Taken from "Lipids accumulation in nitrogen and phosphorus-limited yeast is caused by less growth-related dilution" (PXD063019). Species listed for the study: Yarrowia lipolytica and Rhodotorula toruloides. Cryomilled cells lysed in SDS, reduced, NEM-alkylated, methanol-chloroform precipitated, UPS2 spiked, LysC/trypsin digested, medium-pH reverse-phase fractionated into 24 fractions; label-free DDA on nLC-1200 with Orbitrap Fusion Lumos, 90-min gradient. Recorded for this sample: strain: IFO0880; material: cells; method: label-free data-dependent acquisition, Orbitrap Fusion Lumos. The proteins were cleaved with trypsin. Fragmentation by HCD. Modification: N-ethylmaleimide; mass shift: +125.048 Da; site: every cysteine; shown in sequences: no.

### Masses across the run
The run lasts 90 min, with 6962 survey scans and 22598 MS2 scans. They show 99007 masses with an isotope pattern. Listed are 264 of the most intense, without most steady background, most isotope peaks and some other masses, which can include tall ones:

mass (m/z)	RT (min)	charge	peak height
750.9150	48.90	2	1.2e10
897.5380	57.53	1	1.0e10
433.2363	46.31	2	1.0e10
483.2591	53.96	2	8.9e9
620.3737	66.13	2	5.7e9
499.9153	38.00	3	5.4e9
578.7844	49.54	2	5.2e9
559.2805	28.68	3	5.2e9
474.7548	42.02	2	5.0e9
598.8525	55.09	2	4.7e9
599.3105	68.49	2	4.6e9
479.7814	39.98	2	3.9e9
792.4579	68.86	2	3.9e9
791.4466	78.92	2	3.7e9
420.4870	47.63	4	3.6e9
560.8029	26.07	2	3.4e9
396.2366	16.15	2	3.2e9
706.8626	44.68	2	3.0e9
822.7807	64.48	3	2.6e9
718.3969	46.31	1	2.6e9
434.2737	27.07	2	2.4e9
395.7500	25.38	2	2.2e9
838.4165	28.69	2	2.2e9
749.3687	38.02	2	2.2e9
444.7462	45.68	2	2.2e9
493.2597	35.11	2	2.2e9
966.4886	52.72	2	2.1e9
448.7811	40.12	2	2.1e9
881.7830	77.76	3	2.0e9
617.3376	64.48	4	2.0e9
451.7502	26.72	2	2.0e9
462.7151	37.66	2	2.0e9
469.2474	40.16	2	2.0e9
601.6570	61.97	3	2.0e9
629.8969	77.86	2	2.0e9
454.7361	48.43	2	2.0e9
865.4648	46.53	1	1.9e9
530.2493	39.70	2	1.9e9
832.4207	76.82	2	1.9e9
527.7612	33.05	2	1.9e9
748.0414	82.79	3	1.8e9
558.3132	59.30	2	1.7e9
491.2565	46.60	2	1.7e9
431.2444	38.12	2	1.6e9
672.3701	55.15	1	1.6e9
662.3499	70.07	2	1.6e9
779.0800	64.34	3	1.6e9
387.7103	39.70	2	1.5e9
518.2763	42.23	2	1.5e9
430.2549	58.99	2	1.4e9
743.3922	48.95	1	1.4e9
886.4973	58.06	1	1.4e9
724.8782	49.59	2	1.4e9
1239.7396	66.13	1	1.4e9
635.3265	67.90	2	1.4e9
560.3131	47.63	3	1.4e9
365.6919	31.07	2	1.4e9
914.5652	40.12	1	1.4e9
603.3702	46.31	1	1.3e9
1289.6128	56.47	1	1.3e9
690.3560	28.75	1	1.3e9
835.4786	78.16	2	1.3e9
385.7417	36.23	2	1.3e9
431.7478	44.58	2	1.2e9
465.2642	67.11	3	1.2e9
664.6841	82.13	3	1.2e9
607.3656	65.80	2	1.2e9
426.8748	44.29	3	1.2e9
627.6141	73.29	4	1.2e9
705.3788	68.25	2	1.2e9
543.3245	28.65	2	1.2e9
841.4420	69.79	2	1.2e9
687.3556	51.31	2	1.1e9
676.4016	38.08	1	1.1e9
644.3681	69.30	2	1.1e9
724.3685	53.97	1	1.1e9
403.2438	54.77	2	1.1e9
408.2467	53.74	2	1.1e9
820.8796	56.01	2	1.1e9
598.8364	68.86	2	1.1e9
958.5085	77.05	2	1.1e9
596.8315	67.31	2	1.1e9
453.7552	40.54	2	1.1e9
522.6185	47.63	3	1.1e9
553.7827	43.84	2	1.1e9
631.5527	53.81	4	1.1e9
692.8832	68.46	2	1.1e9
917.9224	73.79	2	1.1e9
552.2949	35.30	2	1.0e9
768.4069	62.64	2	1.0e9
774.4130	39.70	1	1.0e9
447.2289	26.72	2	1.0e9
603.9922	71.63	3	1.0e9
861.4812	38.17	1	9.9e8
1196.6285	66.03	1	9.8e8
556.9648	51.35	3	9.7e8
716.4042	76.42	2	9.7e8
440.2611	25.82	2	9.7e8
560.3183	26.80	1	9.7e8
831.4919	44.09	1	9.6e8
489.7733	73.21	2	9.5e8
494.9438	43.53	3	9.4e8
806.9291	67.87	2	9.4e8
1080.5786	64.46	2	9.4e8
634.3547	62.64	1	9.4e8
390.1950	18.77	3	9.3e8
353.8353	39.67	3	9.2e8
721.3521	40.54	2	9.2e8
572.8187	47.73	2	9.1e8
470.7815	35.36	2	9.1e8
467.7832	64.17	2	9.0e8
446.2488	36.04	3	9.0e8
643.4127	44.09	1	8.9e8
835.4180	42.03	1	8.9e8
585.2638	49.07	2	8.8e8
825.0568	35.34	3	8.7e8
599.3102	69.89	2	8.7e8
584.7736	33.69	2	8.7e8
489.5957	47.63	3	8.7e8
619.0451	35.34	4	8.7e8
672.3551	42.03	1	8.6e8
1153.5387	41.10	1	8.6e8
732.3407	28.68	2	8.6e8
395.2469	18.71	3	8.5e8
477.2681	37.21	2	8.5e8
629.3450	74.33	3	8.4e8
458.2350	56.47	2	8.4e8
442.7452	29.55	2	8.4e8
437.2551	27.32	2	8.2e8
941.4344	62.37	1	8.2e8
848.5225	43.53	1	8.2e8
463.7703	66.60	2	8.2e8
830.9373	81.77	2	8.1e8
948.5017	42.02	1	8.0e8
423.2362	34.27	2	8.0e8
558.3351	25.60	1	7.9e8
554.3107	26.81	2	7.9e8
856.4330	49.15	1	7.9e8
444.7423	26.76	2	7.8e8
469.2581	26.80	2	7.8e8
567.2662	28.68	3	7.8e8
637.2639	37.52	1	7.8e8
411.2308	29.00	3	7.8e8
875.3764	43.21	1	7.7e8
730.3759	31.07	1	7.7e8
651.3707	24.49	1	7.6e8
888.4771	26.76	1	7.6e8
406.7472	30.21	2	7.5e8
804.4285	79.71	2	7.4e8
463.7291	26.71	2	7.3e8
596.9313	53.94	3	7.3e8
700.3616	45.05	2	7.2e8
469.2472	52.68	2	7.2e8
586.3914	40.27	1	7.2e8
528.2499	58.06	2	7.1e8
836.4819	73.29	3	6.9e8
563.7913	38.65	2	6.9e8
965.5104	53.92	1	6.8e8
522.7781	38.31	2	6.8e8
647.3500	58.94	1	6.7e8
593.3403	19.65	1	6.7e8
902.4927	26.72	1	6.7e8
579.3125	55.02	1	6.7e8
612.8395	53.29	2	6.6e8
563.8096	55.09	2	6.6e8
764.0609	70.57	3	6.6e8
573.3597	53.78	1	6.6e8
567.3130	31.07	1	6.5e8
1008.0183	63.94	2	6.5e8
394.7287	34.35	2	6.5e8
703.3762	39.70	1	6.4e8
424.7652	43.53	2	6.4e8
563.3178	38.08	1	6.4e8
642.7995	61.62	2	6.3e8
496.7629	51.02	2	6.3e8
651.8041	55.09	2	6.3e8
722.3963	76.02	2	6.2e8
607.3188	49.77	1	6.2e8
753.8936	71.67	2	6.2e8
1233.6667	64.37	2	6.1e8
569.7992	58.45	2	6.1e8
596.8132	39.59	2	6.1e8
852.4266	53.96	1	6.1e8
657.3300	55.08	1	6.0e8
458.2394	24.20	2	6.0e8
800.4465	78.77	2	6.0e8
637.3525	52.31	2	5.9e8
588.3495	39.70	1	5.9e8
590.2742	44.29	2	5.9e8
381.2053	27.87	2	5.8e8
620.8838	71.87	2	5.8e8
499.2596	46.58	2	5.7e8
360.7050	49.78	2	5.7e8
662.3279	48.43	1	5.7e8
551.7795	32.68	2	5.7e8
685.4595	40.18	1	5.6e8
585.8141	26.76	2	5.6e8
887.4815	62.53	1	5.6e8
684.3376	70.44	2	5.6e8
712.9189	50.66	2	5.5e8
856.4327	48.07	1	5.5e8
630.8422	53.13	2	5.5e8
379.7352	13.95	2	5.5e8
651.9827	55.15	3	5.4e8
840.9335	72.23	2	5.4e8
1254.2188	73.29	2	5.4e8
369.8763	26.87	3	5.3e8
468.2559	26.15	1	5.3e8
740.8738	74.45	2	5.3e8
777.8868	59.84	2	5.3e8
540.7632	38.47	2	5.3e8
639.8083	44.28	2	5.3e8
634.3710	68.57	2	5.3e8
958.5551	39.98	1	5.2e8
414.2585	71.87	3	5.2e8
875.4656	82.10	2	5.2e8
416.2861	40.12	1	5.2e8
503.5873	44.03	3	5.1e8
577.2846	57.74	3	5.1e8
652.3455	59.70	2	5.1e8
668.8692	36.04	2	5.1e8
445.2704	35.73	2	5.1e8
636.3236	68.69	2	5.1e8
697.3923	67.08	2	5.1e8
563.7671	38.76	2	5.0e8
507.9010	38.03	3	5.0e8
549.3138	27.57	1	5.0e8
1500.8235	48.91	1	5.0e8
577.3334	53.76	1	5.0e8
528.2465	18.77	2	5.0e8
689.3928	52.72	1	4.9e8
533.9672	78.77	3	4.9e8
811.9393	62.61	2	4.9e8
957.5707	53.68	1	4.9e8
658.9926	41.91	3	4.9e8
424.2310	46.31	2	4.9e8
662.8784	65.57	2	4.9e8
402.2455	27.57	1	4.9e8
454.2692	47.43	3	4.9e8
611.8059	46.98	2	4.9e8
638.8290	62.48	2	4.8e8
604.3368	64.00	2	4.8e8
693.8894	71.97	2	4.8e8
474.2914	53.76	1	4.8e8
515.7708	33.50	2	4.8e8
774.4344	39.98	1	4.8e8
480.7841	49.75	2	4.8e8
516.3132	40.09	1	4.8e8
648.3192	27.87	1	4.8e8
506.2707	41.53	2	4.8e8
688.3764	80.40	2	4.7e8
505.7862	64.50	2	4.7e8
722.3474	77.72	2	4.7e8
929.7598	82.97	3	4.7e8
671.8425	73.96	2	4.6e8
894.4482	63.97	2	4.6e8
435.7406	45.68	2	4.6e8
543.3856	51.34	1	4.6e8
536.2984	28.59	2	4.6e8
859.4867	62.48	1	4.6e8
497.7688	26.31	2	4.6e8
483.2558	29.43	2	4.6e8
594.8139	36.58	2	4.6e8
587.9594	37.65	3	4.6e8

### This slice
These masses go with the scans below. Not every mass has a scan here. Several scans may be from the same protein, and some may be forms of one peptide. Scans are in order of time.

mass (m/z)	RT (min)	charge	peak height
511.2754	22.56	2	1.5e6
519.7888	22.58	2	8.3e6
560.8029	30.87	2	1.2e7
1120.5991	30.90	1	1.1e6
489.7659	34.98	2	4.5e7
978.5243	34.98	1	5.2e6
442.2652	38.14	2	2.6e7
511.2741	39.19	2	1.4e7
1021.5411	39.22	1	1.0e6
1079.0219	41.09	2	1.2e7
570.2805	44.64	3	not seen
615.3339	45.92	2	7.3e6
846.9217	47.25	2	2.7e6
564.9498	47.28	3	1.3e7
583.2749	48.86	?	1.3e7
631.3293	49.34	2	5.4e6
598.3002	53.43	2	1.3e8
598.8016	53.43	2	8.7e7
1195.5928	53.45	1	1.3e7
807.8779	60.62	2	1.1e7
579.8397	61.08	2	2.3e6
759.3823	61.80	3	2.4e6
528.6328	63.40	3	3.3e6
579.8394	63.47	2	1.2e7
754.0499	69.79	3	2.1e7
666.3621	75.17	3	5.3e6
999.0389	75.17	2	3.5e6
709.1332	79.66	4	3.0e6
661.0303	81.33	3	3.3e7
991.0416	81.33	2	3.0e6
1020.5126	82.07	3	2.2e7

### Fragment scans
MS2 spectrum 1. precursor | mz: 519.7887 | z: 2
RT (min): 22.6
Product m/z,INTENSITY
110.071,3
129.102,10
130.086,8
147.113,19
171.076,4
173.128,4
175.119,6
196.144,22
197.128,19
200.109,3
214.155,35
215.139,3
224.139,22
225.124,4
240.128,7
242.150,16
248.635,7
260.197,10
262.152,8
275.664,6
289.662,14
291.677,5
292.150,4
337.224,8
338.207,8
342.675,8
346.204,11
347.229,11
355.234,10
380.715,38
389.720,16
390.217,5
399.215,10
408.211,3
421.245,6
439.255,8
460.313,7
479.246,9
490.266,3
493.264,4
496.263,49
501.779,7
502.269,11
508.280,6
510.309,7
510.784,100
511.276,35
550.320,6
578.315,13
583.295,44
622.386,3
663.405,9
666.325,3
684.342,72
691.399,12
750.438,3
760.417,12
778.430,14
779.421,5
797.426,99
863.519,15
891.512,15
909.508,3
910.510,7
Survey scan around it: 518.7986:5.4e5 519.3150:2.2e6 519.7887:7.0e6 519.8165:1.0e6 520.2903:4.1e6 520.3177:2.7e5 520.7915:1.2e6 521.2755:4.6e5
Peptide call: QLLTSPHSR (0.99)
Protein: Pre-mRNA-splicing factor RSE1 (FGENESH: predicted gene_7.187, A0A0K3CL64)
Annotation: H immonium 110.071; y1 175.119; int(LT-H2O) 197.128; a2 214.155; int(LT) 215.139; b2-H2O 224.139; b2-NH3 225.124; b2 242.150; y4^2 248.635; y2 262.152; y5^2 292.150; b3-H2O 337.224; b3-NH3 338.207; y6^2 342.675; b3 355.234; b4-NH3 439.255; y4 496.263; precursor-H2O^2 510.784; precursor-NH3^2 511.276; y5 583.295; y6 684.342; y7-H2O 779.421; y7 797.426; y8 910.510

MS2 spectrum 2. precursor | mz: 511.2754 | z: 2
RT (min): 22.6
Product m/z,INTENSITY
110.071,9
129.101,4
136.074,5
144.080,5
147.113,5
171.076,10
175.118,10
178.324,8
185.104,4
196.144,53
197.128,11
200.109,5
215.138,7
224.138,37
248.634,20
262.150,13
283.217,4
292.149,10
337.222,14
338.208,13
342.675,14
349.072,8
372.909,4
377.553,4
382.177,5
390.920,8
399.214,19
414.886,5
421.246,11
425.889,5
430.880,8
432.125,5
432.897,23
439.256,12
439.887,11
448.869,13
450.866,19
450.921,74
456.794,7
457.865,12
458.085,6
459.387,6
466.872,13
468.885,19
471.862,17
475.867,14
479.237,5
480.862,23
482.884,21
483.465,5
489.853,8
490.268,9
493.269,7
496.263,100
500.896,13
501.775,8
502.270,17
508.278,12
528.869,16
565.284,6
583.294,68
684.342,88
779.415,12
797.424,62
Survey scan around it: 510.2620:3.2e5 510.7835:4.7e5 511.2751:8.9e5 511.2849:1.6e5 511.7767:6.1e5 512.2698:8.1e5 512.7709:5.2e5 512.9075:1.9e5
Against scan 1, the neutral mass is about 17.03 Da lighter. Recurring here: scan 1's y2, y4, y4^2, y5, y5^2, y6, y6^2 and y7. Shifted by that mass: that scan's b3 to 338.208.
Peptide call: (-17.03)-QLLTSPHSR (0.99)
Protein: Pre-mRNA-splicing factor RSE1 (FGENESH: predicted gene_7.187, A0A0K3CL64)
Annotation: H immonium 110.071; y1 175.118; a2 197.128; int(LT) 215.138; y4^2 248.634; y2 262.150; y5^2 292.149; b3 338.208; y6^2 342.675; y3-NH3 382.177; y3 399.214; b4-H2O 421.246; b4 439.256; y4-NH3 479.237; y4 496.263; precursor-H2O^2 502.270; b5-H2O 508.278; y5-H2O 565.284; y5 583.294; y6 684.342; y7-H2O 779.415; y7 797.424

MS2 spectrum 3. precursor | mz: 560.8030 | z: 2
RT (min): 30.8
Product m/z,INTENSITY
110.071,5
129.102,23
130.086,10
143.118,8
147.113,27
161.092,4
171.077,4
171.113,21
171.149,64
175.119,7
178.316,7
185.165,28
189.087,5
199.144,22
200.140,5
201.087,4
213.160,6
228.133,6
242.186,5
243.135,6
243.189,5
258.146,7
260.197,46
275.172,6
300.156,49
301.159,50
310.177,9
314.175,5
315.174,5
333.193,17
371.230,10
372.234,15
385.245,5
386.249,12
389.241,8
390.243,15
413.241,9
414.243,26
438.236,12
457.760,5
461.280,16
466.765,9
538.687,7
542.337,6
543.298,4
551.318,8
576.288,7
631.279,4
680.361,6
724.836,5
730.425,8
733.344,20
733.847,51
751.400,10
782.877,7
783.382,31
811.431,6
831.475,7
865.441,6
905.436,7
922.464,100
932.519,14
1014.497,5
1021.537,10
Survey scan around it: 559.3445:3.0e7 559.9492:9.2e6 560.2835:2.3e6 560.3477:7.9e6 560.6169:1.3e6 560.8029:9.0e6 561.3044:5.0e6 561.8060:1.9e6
Peptide call: VVGNAELYQK (0.99)
Protein: Translation repressor (FGENESH: predicted gene_1.62, A0A0K3CAM2)
Annotation: y1-H2O 129.102; y1-NH3 130.086; y1 147.113; a2 171.149; b2 199.144; y2-NH3 258.146; y2 275.172; y3 438.236; y4 551.318; y5 680.361; y6 751.400; y7 865.441; y8-NH3 905.436; y8 922.464; y9 1021.537

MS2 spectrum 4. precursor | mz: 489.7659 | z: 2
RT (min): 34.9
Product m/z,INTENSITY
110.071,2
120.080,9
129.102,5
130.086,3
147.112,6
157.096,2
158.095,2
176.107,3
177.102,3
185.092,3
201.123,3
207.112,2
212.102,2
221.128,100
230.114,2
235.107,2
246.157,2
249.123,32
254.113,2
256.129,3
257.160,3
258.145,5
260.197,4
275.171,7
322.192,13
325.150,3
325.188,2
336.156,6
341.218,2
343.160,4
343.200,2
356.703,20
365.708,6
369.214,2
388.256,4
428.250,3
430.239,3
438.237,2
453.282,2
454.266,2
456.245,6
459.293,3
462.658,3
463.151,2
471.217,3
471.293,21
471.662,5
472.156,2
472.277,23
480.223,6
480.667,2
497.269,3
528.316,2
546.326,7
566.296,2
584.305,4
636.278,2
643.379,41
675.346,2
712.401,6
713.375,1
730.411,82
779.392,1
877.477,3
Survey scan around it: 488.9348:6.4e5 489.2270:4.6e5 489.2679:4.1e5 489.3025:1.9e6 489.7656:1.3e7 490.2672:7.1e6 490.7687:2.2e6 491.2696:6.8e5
Peptide call: TFSPSAIQK (0.99)
Protein: Pre-mRNA-splicing factor RSE1 (FGENESH: predicted gene_7.187, A0A0K3CL64)
Annotation: F immonium 120.080; y1-H2O 129.102; y1-NH3 130.086; y1 147.112; int(SP-CO) 157.096; int(SP) 185.092; int(FS-CO) 207.112; a2 221.128; int(FS) 235.107; b2 249.123; int(PSA) 256.129; y2-H2O 257.160; y2-NH3 258.145; y2 275.171; y6^2 322.192; b3 336.156; int(SPSA) 343.160; y7-H2O^2 356.703; y7^2 365.708; int(PSAI) 369.214; y3 388.256; y8-H2O^2 430.239; y4 459.293; int(PSAIQ) 497.269; y5-H2O 528.316; y5 546.326; y6 643.379; y7-H2O 712.401; y7 730.411; y8 877.477

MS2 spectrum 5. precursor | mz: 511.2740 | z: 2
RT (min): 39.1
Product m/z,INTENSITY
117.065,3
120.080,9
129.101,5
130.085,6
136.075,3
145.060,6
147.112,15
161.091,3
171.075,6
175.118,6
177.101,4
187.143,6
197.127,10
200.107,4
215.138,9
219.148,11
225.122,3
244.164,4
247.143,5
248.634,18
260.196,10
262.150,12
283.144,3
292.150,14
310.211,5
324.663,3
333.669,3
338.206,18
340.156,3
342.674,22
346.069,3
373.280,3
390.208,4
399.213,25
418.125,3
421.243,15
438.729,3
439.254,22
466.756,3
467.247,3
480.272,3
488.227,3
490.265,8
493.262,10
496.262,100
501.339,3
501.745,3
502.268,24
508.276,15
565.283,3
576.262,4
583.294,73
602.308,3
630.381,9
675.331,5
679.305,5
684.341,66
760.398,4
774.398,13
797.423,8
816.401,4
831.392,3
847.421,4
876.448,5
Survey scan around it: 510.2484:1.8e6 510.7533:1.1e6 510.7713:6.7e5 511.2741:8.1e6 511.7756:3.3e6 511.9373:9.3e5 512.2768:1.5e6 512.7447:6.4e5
The same precursor as scan 2, but 17 min later. Recurring here: scan 2's y2, y4, y4^2, y5, y5^2, y6, y6^2 and y7.
Peptide call: (-17.03)-QLLTSPHSR (0.99)
Protein: Pre-mRNA-splicing factor RSE1 (FGENESH: predicted gene_7.187, A0A0K3CL64)
Annotation: y1 175.118; int(LT-CO) 187.143; a2 197.127; int(LT) 215.138; b2 225.122; y4^2 248.634; y2 262.150; y5-H2O^2 283.144; y5^2 292.150; a3 310.211; y6-H2O^2 333.669; b3 338.206; y6^2 342.674; y7-H2O^2 390.208; b4-H2O 421.243; b4 439.254; y4 496.262; precursor-H2O^2 502.268; b5-H2O 508.276; y5-H2O 565.283; y5 583.294; y6 684.341; b7 760.398; y7 797.423; b8 847.421

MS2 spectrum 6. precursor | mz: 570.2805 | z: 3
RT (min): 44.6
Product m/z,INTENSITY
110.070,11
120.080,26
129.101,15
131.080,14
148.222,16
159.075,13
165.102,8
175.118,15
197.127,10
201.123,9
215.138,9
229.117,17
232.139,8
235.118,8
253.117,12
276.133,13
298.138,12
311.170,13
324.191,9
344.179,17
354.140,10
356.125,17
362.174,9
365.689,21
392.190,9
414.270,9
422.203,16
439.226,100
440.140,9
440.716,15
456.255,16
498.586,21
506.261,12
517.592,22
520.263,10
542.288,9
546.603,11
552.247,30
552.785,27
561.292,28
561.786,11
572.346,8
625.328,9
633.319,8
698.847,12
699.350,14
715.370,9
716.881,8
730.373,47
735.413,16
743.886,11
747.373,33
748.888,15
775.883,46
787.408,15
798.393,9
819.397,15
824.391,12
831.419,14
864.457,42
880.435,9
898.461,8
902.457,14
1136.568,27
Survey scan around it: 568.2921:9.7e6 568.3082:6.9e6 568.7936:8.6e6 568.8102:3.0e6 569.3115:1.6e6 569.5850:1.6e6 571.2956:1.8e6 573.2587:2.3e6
Peptide call: ASGPM(+15.99)LPHATPSELER (0.99)
Protein: Peroxisomal membrane protein PEX16 (FGENESH: predicted gene_1.382, A0A0K3CBK6)
Annotation: H immonium 110.070; a2 131.080; b2 159.075; y1 175.118; y6^2 365.689; y13^3 498.586; y14^3 517.592; y9^2 520.263; y15^3 546.603; y11^2 625.328; y5 633.319; y12^2 698.847; y12^2 isotope 699.350; y13-CH4SO^2 715.370; y6 730.373; y14-CH4SO^2 743.886; y13^2 747.373; y14^2 775.883; y15^2 819.397; y7 831.419; y8 902.457; y10 1136.568

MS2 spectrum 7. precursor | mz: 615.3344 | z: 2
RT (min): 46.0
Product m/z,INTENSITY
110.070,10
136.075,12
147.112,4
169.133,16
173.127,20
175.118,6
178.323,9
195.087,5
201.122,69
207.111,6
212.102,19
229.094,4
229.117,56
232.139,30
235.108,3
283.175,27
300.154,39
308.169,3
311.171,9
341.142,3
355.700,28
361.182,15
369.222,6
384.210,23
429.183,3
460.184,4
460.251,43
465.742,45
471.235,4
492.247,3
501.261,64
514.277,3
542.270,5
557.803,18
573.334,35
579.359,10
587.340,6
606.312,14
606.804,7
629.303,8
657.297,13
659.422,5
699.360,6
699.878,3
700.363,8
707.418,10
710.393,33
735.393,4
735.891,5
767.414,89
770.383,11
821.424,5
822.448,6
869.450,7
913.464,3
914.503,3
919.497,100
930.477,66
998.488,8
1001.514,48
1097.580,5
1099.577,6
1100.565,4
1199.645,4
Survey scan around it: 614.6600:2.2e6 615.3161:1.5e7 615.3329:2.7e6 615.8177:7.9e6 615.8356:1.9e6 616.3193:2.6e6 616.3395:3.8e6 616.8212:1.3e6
Peptide call: DIWGGKIVEGR (0.75)
Protein: molybdopterin adenylyltransferase (FGENESH: predicted gene_3.459, A0A0K3CBY1), if the peptide is right
Annotation: y1 175.118; a2 201.122; b2 229.117; y2 232.139; y3 361.182; y4 460.251; y5 573.334

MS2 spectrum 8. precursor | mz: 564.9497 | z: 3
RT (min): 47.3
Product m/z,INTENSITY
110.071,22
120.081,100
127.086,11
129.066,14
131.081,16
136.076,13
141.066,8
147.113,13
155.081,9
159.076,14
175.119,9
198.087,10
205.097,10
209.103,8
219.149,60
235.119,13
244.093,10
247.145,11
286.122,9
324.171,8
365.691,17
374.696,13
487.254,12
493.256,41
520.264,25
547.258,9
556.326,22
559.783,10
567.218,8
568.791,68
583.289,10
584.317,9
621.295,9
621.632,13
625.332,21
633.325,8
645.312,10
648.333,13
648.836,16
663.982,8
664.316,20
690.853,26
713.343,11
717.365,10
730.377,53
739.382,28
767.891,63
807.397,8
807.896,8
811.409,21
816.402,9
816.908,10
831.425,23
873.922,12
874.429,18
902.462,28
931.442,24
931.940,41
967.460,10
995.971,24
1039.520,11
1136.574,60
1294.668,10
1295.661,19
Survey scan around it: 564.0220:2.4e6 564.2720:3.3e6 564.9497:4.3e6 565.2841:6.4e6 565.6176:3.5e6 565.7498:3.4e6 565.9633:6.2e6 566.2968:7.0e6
Compared with scan 6, the neutral mass is about 15.99 Da lighter. Shared peaks include scan 6's y5, y6, y6^2, y7, y8, y9^2, y10 and y11^2. Moved by the same mass, divided by the ion's charge: scan 6's y12^2 to 690.853, y13^2 to 739.382, y13^3 to 493.256, y14^2 to 767.891, y15^2 to 811.409.
Peptide call: ASGPMLPHATPSELER (0.99)
Protein: Peroxisomal membrane protein PEX16 (FGENESH: predicted gene_1.382, A0A0K3CBK6)
Annotation: H immonium 110.071; int(GP-CO) 127.086; a2 131.081; b2-H2O 141.066; int(GP) 155.081; b2 159.076; y1 175.119; b3-H2O 198.087; int(HA) 209.103; int(PH) 235.119; int(GPM) 286.122; y6^2 365.691; y13^3 493.256; y9^2 520.264; y10-H2O^2 559.783; y10^2 568.791; y11^2 625.332; y5 633.325; y12^2 690.853; y6-NH3 713.343; y6 730.377; y13^2 739.382; y14^2 767.891; y15^2 811.409; y7 831.425; y8 902.462; y9 1039.520; y10 1136.574

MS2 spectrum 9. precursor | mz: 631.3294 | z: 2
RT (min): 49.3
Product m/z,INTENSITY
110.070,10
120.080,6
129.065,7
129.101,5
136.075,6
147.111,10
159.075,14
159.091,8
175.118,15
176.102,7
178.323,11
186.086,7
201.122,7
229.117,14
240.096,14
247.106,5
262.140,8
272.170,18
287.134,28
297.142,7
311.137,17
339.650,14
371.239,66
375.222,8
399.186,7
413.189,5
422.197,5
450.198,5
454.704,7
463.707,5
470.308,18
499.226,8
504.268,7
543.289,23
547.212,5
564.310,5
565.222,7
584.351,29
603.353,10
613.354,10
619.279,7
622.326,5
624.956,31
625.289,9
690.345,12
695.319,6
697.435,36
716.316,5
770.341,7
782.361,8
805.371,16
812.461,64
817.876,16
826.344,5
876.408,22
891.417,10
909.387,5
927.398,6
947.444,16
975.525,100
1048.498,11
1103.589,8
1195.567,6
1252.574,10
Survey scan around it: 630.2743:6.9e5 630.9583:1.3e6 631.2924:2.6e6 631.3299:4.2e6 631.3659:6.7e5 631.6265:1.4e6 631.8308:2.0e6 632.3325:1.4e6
Peptide call: TGQYDLNVPVR (0.99)
Protein: Proteophosphoglycan ppg4 (AAT19DRAFT_15035, A0A2T0A9L4)
Annotation: Y immonium 136.075; b2 159.075; y1 175.118; int(GQ) 186.086; int(DL-CO) 201.122; int(DL) 229.117; b3 287.134; y3 371.239; b4 450.198; y4 470.308; y9-H2O^2 543.289; b5-H2O 547.212; b5 565.222; y5 584.351; precursor-H2O^2 622.326; y6 697.435; y7 812.461; b8 891.417; y8 975.525; y9 1103.589
Probably co-isolated: QQASSHGFTAADWELDK [z=3] - y1 147.111; y2 262.140; y3 375.222; y4 504.268; y5 690.345; y6 805.371; y7 876.408; y8 947.444; y9 1048.498; y10 1195.567; y11 1252.574

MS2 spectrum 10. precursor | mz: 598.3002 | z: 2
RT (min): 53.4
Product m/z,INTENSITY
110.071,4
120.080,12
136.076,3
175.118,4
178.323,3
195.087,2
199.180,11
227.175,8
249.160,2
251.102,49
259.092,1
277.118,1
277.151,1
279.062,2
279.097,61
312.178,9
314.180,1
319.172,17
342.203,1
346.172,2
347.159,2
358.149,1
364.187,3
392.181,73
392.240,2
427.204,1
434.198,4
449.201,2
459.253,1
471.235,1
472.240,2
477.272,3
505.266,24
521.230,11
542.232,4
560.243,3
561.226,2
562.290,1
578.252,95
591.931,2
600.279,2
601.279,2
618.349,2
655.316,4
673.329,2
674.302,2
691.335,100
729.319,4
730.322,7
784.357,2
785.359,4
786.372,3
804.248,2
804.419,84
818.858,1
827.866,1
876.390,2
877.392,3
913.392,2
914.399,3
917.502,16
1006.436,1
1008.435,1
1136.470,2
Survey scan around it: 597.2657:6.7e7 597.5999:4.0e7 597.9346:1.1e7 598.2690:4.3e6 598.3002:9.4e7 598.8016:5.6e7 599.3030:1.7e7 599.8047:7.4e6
Peptide call: DYIIIGSDSGR (0.99)
Protein: Pre-mRNA-splicing factor RSE1 (FGENESH: predicted gene_7.187, A0A0K3CL64)
Annotation: Y immonium 136.076; y1 175.118; int(II-CO) 199.180; int(II) 227.175; a2 251.102; b2 279.097; y3 319.172; y7^2 346.172; a3 364.187; b3 392.181; y4 434.198; y9^2 459.253; a4 477.272; b4 505.266; y5 521.230; y6-H2O 560.243; y6-NH3 561.226; y6 578.252; b5 618.349; y7-H2O 673.329; y7 691.335; y8 804.419; y9 917.502
Probably co-isolated: HGYIEEFEEIDDHR [z=3] - b2 195.087; y2 312.178; b3 358.149; y3 427.204; b4 471.235; y4 542.232; b5 600.279; y5 655.316; b6 729.319; y6 784.357; b7 876.390

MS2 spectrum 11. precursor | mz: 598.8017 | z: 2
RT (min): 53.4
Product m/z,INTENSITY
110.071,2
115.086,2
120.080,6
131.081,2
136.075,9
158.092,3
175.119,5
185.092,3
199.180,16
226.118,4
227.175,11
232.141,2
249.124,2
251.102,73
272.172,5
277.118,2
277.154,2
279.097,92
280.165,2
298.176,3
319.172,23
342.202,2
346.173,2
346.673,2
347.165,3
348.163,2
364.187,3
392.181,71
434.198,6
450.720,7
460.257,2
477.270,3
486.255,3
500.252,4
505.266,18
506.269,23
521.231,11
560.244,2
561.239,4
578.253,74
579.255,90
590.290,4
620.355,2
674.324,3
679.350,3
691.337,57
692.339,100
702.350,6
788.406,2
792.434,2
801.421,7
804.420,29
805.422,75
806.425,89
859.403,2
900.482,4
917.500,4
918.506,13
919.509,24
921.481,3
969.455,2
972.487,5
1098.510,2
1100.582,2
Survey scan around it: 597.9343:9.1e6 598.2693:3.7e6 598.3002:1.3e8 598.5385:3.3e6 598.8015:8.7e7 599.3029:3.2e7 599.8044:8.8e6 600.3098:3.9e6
Peptide call: DYIIIGSDSGR picked at isotope +1 (0.99)
Protein: Pre-mRNA-splicing factor RSE1 (FGENESH: predicted gene_7.187, A0A0K3CL64)
Annotation: Y immonium 136.075; y1-NH3 158.092; y1 175.119; int(II-CO) 199.180; int(II) 227.175; y2 232.141; a2 251.102; int(YI) 277.154; b2 279.097; y3 319.172; y7^2 346.173; y7^2 isotope 346.673; a3 364.187; b3 392.181; y4 434.198; a4 477.270; b4 505.266; b4 isotope 506.269; y5 521.231; y6-H2O 560.244; y6 578.253; y6 isotope 579.255; y7 691.337; y7 isotope 692.339; y8 804.420; y8 isotope 805.422; y9-NH3 900.482; y9 917.500; y9 isotope 918.506

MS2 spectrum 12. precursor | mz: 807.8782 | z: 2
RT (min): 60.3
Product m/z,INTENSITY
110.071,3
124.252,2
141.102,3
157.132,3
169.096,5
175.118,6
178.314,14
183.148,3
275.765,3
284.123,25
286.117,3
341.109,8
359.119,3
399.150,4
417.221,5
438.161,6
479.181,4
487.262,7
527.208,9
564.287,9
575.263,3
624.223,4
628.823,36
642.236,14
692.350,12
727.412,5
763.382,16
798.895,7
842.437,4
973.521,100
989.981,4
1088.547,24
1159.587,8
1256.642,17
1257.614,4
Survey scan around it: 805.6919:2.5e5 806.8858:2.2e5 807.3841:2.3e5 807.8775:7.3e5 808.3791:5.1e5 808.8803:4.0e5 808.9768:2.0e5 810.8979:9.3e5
Peptide call: EGGDPADPLAQFGGGAR (0.99)
Protein: Peroxisomal membrane protein PEX16 (FGENESH: predicted gene_1.382, A0A0K3CBK6)
Annotation: int(PA-CO) 141.102; int(PA) 169.096; y1 175.118; int(DPA) 284.123; b4-H2O 341.109; b4 359.119; int(DPAD) 399.150; y5 417.221; b5-H2O 438.161; y10^2 487.262; b6 527.208; y6 564.287; b7-H2O 624.223; y13^2 628.823; b7 642.236; y7 692.350; y8 763.382; y10 973.521; y11 1088.547; y12 1159.587; y13 1256.642

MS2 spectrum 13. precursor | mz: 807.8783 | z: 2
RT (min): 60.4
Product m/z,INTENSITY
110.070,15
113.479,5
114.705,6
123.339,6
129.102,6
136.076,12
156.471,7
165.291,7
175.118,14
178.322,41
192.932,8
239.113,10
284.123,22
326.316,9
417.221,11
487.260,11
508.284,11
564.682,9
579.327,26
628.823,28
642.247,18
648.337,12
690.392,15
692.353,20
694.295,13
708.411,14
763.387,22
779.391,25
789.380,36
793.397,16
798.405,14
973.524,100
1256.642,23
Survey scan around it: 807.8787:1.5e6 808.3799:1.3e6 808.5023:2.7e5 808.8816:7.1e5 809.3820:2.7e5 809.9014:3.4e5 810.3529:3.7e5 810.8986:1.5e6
Same precursor as scan 12 and at about the same time. The peaks in common include scan 12's y1, y5, y7, y8, y10, y10^2, y13 and y13^2.
Peptide call: EGGDPADPLAQFGGGAR (0.90)
Protein: Peroxisomal membrane protein PEX16 (FGENESH: predicted gene_1.382, A0A0K3CBK6)
Annotation: y1 175.118; int(DPA) 284.123; y5 417.221; y10^2 487.260; y13^2 628.823; b7 642.247; y7 692.353; y8 763.387; y10 973.524; y13 1256.642

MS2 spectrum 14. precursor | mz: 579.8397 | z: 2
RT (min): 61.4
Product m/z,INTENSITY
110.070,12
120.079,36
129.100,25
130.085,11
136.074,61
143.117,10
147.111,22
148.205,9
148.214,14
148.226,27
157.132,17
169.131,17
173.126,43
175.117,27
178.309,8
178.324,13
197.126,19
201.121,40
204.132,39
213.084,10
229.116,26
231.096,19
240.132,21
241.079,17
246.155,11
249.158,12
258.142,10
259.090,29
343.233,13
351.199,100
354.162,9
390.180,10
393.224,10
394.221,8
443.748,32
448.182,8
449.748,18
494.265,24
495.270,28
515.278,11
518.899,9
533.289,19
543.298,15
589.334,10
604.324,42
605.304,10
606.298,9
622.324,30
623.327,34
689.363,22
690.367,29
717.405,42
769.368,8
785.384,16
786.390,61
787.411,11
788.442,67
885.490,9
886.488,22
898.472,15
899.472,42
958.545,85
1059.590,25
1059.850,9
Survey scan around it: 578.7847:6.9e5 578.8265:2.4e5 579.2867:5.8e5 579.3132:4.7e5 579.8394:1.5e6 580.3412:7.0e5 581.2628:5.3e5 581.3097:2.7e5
Peptide call: VTGLALASLADK (0.99)
Protein: DASH complex subunit DAD2 (FGENESH: predicted gene_7.156, A0A0K3CHA0)
Annotation: y1-H2O 129.100; y1-NH3 130.085; y1 147.111; a2 173.126; b2 201.121; b3-H2O 240.132; b3 258.142; y5-H2O 515.278; y5 533.289; y6 604.324; y7 717.405; y8 788.442; y10 958.545; y11 1059.590

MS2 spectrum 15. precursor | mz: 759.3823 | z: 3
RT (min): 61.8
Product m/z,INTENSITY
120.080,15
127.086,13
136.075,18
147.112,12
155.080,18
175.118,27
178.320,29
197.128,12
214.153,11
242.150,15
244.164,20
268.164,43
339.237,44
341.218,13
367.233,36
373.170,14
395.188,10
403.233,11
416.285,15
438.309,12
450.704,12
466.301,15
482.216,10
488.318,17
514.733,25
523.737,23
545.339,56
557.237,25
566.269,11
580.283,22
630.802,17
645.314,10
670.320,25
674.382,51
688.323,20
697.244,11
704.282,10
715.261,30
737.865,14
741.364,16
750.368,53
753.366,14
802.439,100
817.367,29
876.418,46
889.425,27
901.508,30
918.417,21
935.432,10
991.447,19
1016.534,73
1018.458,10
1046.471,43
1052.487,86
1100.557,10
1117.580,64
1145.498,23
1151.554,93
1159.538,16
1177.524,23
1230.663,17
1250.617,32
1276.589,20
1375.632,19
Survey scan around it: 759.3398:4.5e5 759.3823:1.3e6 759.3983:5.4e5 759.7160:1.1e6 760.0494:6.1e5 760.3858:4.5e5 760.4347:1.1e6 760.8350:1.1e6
Peptide call: GM(+15.99)SFHQITQLTDVQEGTIVR (0.99)
Protein: Translation repressor (FGENESH: predicted gene_1.62, A0A0K3CAM2)
Annotation: F immonium 120.080; y1 175.118; int(QI-CO) 214.153; int(QI) 242.150; b8-H2O^2 450.704; y4 488.318; b9-H2O^2 514.733; b9^2 523.737; y5 545.339; b10^2 580.283; b11^2 630.802; y6 674.382; b12^2 688.323; b6 704.282; precursor-H2O^3 753.366; y7 802.439; b7 817.367; y8 901.508; b8 918.417; y9 1016.534; b9 1046.471; y10-NH3 1100.557; y10 1117.580; b10 1159.538; y11 1230.663; b12 1375.632

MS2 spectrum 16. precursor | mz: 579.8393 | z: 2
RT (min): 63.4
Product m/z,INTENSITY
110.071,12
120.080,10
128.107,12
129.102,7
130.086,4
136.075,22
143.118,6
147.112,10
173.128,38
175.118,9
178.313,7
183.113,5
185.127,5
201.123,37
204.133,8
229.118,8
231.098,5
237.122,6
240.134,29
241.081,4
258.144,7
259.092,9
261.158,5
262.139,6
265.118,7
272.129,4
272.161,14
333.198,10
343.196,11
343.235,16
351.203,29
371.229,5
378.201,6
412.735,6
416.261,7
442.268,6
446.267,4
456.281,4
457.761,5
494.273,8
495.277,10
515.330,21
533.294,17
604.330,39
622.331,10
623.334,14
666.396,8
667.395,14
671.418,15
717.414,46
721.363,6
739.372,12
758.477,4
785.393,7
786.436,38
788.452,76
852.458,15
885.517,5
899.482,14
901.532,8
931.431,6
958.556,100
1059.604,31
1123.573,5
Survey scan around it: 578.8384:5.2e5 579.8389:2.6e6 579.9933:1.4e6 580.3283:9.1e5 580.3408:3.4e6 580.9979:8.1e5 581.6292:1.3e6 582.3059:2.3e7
Same precursor as scan 14, but 2 min later. Recurring here: scan 14's b3, y1, y5, y6, y7, y8, y10 and y11.
Peptide call: VTGLALASLADK (0.99)
Protein: DASH complex subunit DAD2 (FGENESH: predicted gene_7.156, A0A0K3CHA0)
Annotation: y1-H2O 129.102; y1-NH3 130.086; y1 147.112; a2 173.128; b2-H2O 183.113; int(LA) 185.127; b2 201.123; b3-H2O 240.134; b3 258.144; y2 262.139; int(TGL) 272.161; int(TGLA) 343.196; a4 343.235; b4 371.229; b5 442.268; y4 446.267; y5 533.294; y6 604.330; y7 717.414; y8 788.452; y9 901.532; y10 958.556; y11 1059.604

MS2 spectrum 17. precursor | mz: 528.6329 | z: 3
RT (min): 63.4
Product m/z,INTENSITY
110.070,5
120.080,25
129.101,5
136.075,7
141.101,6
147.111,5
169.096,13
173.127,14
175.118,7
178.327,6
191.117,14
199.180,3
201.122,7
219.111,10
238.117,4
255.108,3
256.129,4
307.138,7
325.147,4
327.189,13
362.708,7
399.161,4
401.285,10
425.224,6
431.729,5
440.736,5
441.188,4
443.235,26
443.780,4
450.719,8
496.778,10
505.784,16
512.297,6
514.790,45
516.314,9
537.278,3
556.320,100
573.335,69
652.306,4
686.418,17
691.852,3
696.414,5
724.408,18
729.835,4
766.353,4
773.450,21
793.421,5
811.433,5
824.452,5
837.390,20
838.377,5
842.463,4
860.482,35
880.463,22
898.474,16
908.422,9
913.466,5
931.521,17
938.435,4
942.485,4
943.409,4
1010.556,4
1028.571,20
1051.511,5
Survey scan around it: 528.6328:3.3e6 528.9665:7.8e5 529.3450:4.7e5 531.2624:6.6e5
Peptide call: RGAGTIPASSLGDILR (0.99)
Protein: Myosin regulatory light chain cdc4 (Rt10032_c06g2995, A0A511KF24)
Annotation: int(PA-CO) 141.101; int(PA) 169.096; int(SL-CO) 173.127; y1 175.118; int(SL) 201.122; int(PAS-H2O) 238.117; int(PAS) 256.129; b7^2 327.189; b8^2 362.708; y3 401.285; b5-H2O 425.224; b10-H2O^2 440.736; b5 443.235; y10-H2O^2 505.784; y10^2 514.790; y4 516.314; b6 556.320; y5 573.335; y6 686.418; a8 696.414; b8 724.408; y7 773.450; b9 811.433; y8-H2O 842.463; y8 860.482; b10-H2O 880.463; b10 898.474; y9 931.521; y10-H2O 1010.556; y10 1028.571

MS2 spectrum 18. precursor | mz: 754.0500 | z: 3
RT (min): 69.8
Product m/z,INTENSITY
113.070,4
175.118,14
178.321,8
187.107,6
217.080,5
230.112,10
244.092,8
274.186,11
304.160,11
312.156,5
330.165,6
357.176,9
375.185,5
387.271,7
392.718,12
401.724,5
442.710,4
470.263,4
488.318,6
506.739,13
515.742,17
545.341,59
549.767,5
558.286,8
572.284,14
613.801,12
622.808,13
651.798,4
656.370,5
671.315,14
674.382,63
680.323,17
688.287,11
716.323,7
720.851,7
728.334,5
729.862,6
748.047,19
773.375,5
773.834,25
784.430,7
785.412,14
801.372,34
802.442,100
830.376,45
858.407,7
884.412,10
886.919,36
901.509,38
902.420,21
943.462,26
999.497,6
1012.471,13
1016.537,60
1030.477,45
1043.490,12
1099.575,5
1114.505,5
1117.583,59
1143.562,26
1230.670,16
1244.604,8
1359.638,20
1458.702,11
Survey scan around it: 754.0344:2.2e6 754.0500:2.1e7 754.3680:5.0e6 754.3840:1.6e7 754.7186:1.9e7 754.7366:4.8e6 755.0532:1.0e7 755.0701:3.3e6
Against scan 15, this peptide measures about 16.00 Da lighter. Recurring here: that scan's y4, y5, y6, y7, y8, y9, y10 and y11. Moved by the same mass, divided by the ion's charge: scan 15's b6 to 688.287, b7 to 801.372, b8 to 902.420, b9 to 1030.477, b9^2 to 515.742.
Peptide call: GMSFHQITQLTDVQEGTIVR (0.99)
Protein: Translation repressor (FGENESH: predicted gene_1.62, A0A0K3CAM2)
Annotation: y1 175.118; int(TD) 217.080; int(TQ) 230.112; y2 274.186; int(LTD-H2O) 312.156; int(LTD) 330.165; int(VQE) 357.176; y3 387.271; y7-H2O^2 392.718; y7^2 401.724; b8-H2O^2 442.710; y4 488.318; b9-H2O^2 506.739; b9^2 515.742; y5 545.341; b10^2 572.284; b11-H2O^2 613.801; b11^2 622.808; y6-H2O 656.370; b12-H2O^2 671.315; y6 674.382; b12^2 680.323; b6 688.287; b13-H2O^2 720.851; b13^2 729.862; precursor-H2O^3 748.047; a7 773.375; y7-H2O 784.430; y7-NH3 785.412; b7 801.372; y7 802.442; b15^2 858.407; b8-H2O 884.412; b16^2 886.919; y8 901.509; b8 902.420; b9-H2O 1012.471; y9 1016.537; b9 1030.477; y10-H2O 1099.575; y10 1117.583; b10 1143.562; y11 1230.670; b11 1244.604; b12 1359.638; b13 1458.702

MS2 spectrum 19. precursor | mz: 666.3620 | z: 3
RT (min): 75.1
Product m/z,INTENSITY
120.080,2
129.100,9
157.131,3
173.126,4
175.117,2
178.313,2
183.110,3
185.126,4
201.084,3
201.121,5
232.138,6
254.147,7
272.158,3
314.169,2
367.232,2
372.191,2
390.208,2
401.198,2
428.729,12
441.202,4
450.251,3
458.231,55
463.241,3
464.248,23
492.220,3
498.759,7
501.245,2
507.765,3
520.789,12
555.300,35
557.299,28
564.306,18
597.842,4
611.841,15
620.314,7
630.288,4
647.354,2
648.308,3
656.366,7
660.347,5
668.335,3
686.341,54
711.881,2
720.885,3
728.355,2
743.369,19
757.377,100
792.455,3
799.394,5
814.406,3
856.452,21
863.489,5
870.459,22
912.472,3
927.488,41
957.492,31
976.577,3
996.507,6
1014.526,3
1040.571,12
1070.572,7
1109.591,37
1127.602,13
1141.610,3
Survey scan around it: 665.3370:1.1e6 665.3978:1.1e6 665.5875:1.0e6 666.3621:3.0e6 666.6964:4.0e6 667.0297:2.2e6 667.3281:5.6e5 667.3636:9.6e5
Peptide call: KPM(+15.99)GAEILALSIAEVPEGR (0.99)
Protein: Pre-mRNA-splicing factor RSE1 (FGENESH: predicted gene_7.187, A0A0K3CL64)
Annotation: int(LA-CO) 157.131; int(LS-CO) 173.126; y1 175.117; int(LS-H2O) 183.110; int(LA) 185.126; int(AE) 201.084; int(LS) 201.121; y2 232.138; int(ALS-H2O) 254.147; int(ALS) 272.158; int(AEI) 314.169; b7^2 372.191; int(SIAE) 401.198; b8^2 428.729; y4-NH3 441.202; y4 458.231; b9^2 464.248; b5 501.245; b10^2 520.789; b11-H2O^2 555.300; y5 557.299; b11^2 564.306; b12-H2O^2 611.841; b6 630.288; b13-H2O^2 647.354; b13^2 656.366; precursor-H2O^3 660.347; y6-H2O 668.335; y6 686.341; b14-H2O^2 711.881; b14^2 720.885; b7 743.369; y7 757.377; b8-CH4SO 792.455; b8 856.452; b9-CH4SO 863.489; y8 870.459; b9 927.488; y9 957.492; b10-CH4SO 976.577; b10 1040.571; y10 1070.572; b11-H2O 1109.591; b11 1127.602; y11 1141.610

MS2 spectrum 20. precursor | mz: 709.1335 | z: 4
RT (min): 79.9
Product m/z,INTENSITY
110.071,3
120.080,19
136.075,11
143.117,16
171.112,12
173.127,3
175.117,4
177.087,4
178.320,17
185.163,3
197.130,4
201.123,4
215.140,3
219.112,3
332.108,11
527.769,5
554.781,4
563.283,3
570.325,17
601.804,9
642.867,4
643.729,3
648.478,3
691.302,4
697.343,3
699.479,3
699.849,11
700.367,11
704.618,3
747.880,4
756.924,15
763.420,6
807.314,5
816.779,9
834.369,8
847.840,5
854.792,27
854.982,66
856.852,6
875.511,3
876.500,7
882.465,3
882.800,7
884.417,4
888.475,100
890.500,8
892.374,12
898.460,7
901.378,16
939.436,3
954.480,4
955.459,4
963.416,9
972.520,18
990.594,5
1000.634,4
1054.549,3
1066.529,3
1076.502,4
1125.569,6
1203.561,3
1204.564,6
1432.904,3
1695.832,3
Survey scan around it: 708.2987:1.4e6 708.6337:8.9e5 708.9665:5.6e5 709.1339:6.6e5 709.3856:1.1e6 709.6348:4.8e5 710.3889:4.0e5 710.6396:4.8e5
Peptide call: AVTNGRPTEQAPVLDSAIEELLPTRR (0.90)
Protein: Translation repressor (FGENESH: predicted gene_1.62, A0A0K3CAM2)
Annotation: a2 143.117; b2 171.112; int(VT-CO) 173.127; y1 175.117; int(PV) 197.130; int(VT) 201.123; b10^2 527.769; b11^2 563.283; y15^3 570.325; y11^2 642.867; y13^2 756.924; y22^3 816.779; y23^3 854.792; y15^2 854.982; y24^3 888.475; y16^2 890.500; b11 1125.569

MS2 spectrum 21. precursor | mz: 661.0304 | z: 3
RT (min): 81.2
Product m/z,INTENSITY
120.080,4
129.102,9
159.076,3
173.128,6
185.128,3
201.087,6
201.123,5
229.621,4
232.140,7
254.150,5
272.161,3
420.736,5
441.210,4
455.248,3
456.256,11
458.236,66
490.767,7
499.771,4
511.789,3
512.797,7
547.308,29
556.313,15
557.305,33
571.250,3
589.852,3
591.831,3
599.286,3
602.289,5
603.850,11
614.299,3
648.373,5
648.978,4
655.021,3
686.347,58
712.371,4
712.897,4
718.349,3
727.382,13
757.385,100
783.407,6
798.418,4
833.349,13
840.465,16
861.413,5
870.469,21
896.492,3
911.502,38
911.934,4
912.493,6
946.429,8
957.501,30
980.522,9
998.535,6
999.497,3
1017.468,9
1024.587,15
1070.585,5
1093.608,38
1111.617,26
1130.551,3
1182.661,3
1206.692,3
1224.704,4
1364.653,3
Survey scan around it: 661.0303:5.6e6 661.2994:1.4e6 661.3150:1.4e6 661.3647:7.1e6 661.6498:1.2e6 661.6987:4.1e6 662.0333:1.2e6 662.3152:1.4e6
Compared with scan 19, the neutral mass is about 15.99 Da lighter. The peaks in common include that scan's y2, y4, y5, y6, y7, y8, y9 and y10. Moved by the same mass, divided by the ion's charge: scan 19's b6 to 614.299, b7 to 727.382, b8 to 840.465, b8^2 to 420.736, b9 to 911.502.
Peptide call: KPMGAEILALSIAEVPEGR (0.99)
Protein: Pre-mRNA-splicing factor RSE1 (FGENESH: predicted gene_7.187, A0A0K3CL64)
Annotation: int(LS-CO) 173.128; int(LA) 185.128; int(AE) 201.087; int(LS) 201.123; y4^2 229.621; y2 232.140; int(ALS-H2O) 254.150; int(ALS) 272.161; b8^2 420.736; y4-NH3 441.210; b9^2 456.256; y4 458.236; b10^2 512.797; b11-H2O^2 547.308; b11^2 556.313; y5 557.305; int(PMGAEI) 599.286; b12-H2O^2 603.850; b6 614.299; b13^2 648.373; y6 686.347; b14^2 712.897; b7 727.382; y7 757.385; b8 840.465; y8 870.469; b9 911.502; y9 957.501; b10 1024.587; y10 1070.585; b11-H2O 1093.608; b11 1111.617; b12-H2O 1206.692; b12 1224.704
Probably co-isolated: GTTGTQASFLALFDGDHDK [z=3] - b2 159.076; y5 571.250; y7 833.349; y8 946.429; y9 1017.468; y10 1130.551; y12 1364.653

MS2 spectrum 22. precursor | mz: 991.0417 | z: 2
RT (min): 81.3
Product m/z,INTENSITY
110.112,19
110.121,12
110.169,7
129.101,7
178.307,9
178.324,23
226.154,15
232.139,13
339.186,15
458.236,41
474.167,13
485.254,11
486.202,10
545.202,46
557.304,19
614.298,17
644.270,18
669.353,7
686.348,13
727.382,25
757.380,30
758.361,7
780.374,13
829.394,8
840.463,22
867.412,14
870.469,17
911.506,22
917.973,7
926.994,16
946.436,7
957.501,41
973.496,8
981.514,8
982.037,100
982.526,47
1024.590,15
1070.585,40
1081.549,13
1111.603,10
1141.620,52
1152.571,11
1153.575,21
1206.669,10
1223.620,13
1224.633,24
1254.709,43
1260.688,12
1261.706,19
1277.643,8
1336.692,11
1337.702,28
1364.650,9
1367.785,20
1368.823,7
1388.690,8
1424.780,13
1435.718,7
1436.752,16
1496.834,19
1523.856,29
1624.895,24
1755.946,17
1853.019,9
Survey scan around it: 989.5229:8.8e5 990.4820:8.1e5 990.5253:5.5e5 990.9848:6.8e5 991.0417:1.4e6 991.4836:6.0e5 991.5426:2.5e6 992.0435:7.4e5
The same neutral mass as scan 21, at another charge and at about the same time. The peaks in common include that scan's y2, y4, y5, y6, y7, y8, y9 and y10.
Peptide call: KPMGAEILALSIAEVPEGR (0.99)
Protein: Pre-mRNA-splicing factor RSE1 (FGENESH: predicted gene_7.187, A0A0K3CL64)
Annotation: b2 226.154; y2 232.139; b3-H2O 339.186; y4 458.236; b5 485.254; int(PMGAE) 486.202; y5 557.304; b6 614.298; y6 686.348; b7 727.382; y7 757.380; b8 840.463; y8 870.469; b9 911.506; y18^2 926.994; y9 957.501; precursor-H2O^2 982.037; precursor-NH3^2 982.526; b10 1024.590; y10 1070.585; b11 1111.603; y11 1141.620; y12 1254.709; y13 1367.785; b14 1424.780; y14 1496.834; b15 1523.856; y16 1624.895; y17 1755.946

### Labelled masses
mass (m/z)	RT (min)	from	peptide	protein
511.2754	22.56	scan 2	(-17.03)-QLLTSPHSR	Pre-mRNA-splicing factor RSE1 (A0A0K3CL64)
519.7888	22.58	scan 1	QLLTSPHSR	Pre-mRNA-splicing factor RSE1 (A0A0K3CL64)
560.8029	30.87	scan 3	VVGNAELYQK	Translation repressor (A0A0K3CAM2)
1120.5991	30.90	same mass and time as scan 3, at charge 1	VVGNAELYQK	Translation repressor (A0A0K3CAM2)
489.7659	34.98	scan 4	TFSPSAIQK	Pre-mRNA-splicing factor RSE1 (A0A0K3CL64)
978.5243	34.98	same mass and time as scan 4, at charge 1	TFSPSAIQK	Pre-mRNA-splicing factor RSE1 (A0A0K3CL64)
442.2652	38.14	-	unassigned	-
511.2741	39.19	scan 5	(-17.03)-QLLTSPHSR	Pre-mRNA-splicing factor RSE1 (A0A0K3CL64)
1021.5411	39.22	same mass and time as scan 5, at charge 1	(-17.03)-QLLTSPHSR	Pre-mRNA-splicing factor RSE1 (A0A0K3CL64)
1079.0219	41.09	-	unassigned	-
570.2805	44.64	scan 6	ASGPM(+15.99)LPHATPSELER	Peroxisomal membrane protein PEX16 (A0A0K3CBK6)
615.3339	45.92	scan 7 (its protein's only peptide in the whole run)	DIWGGKIVEGR (uncertain)	molybdopterin adenylyltransferase (A0A0K3CBY1), if the peptide is right (rests on one peptide)
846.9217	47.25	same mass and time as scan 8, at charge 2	ASGPMLPHATPSELER	Peroxisomal membrane protein PEX16 (A0A0K3CBK6)
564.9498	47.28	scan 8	ASGPMLPHATPSELER	Peroxisomal membrane protein PEX16 (A0A0K3CBK6)
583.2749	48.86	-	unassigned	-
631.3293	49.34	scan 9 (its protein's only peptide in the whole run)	TGQYDLNVPVR	Proteophosphoglycan ppg4 (A0A2T0A9L4) (rests on one peptide)
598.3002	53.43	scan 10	DYIIIGSDSGR	Pre-mRNA-splicing factor RSE1 (A0A0K3CL64)
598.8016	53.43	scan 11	DYIIIGSDSGR picked at isotope +1	Pre-mRNA-splicing factor RSE1 (A0A0K3CL64)
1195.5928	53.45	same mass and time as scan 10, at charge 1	DYIIIGSDSGR	Pre-mRNA-splicing factor RSE1 (A0A0K3CL64)
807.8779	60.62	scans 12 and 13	EGGDPADPLAQFGGGAR	Peroxisomal membrane protein PEX16 (A0A0K3CBK6)
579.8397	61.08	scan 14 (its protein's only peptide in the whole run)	VTGLALASLADK	DASH complex subunit DAD2 (A0A0K3CHA0) (rests on one peptide)
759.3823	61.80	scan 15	GM(+15.99)SFHQITQLTDVQEGTIVR	Translation repressor (A0A0K3CAM2)
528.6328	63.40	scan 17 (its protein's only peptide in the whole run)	RGAGTIPASSLGDILR	Myosin regulatory light chain cdc4 (A0A511KF24) (rests on one peptide)
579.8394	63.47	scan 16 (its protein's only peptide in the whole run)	VTGLALASLADK	DASH complex subunit DAD2 (A0A0K3CHA0) (rests on one peptide)
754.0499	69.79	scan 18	GMSFHQITQLTDVQEGTIVR	Translation repressor (A0A0K3CAM2)
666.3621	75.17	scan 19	KPM(+15.99)GAEILALSIAEVPEGR	Pre-mRNA-splicing factor RSE1 (A0A0K3CL64)
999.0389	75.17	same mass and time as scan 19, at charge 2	KPM(+15.99)GAEILALSIAEVPEGR	Pre-mRNA-splicing factor RSE1 (A0A0K3CL64)
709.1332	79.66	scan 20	AVTNGRPTEQAPVLDSAIEELLPTRR	Translation repressor (A0A0K3CAM2)
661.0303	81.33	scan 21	KPMGAEILALSIAEVPEGR	Pre-mRNA-splicing factor RSE1 (A0A0K3CL64)
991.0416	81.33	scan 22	KPMGAEILALSIAEVPEGR	Pre-mRNA-splicing factor RSE1 (A0A0K3CL64)
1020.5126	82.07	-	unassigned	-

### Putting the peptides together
- Scans 1, 2, 4, 5, 10, 11, 19, 21 and 22: 4 peptides of Pre-mRNA-splicing factor RSE1 (FGENESH: predicted gene_7.187, A0A0K3CL64). These scans cover residues 78-88, 597-615, 797-805 and 816-824 of its 1212 residues.
- Scans 3, 15, 18 and 20: 3 peptides of Translation repressor (FGENESH: predicted gene_1.62, A0A0K3CAM2). These scans cover residues 222-247, 1198-1217 and 1235-1244 of its 1271 residues.
- Scans 6, 8, 12 and 13: 2 peptides of Peroxisomal membrane protein PEX16 (FGENESH: predicted gene_1.382, A0A0K3CBK6). These scans cover residues 245-261 and 349-364 of its 427 residues.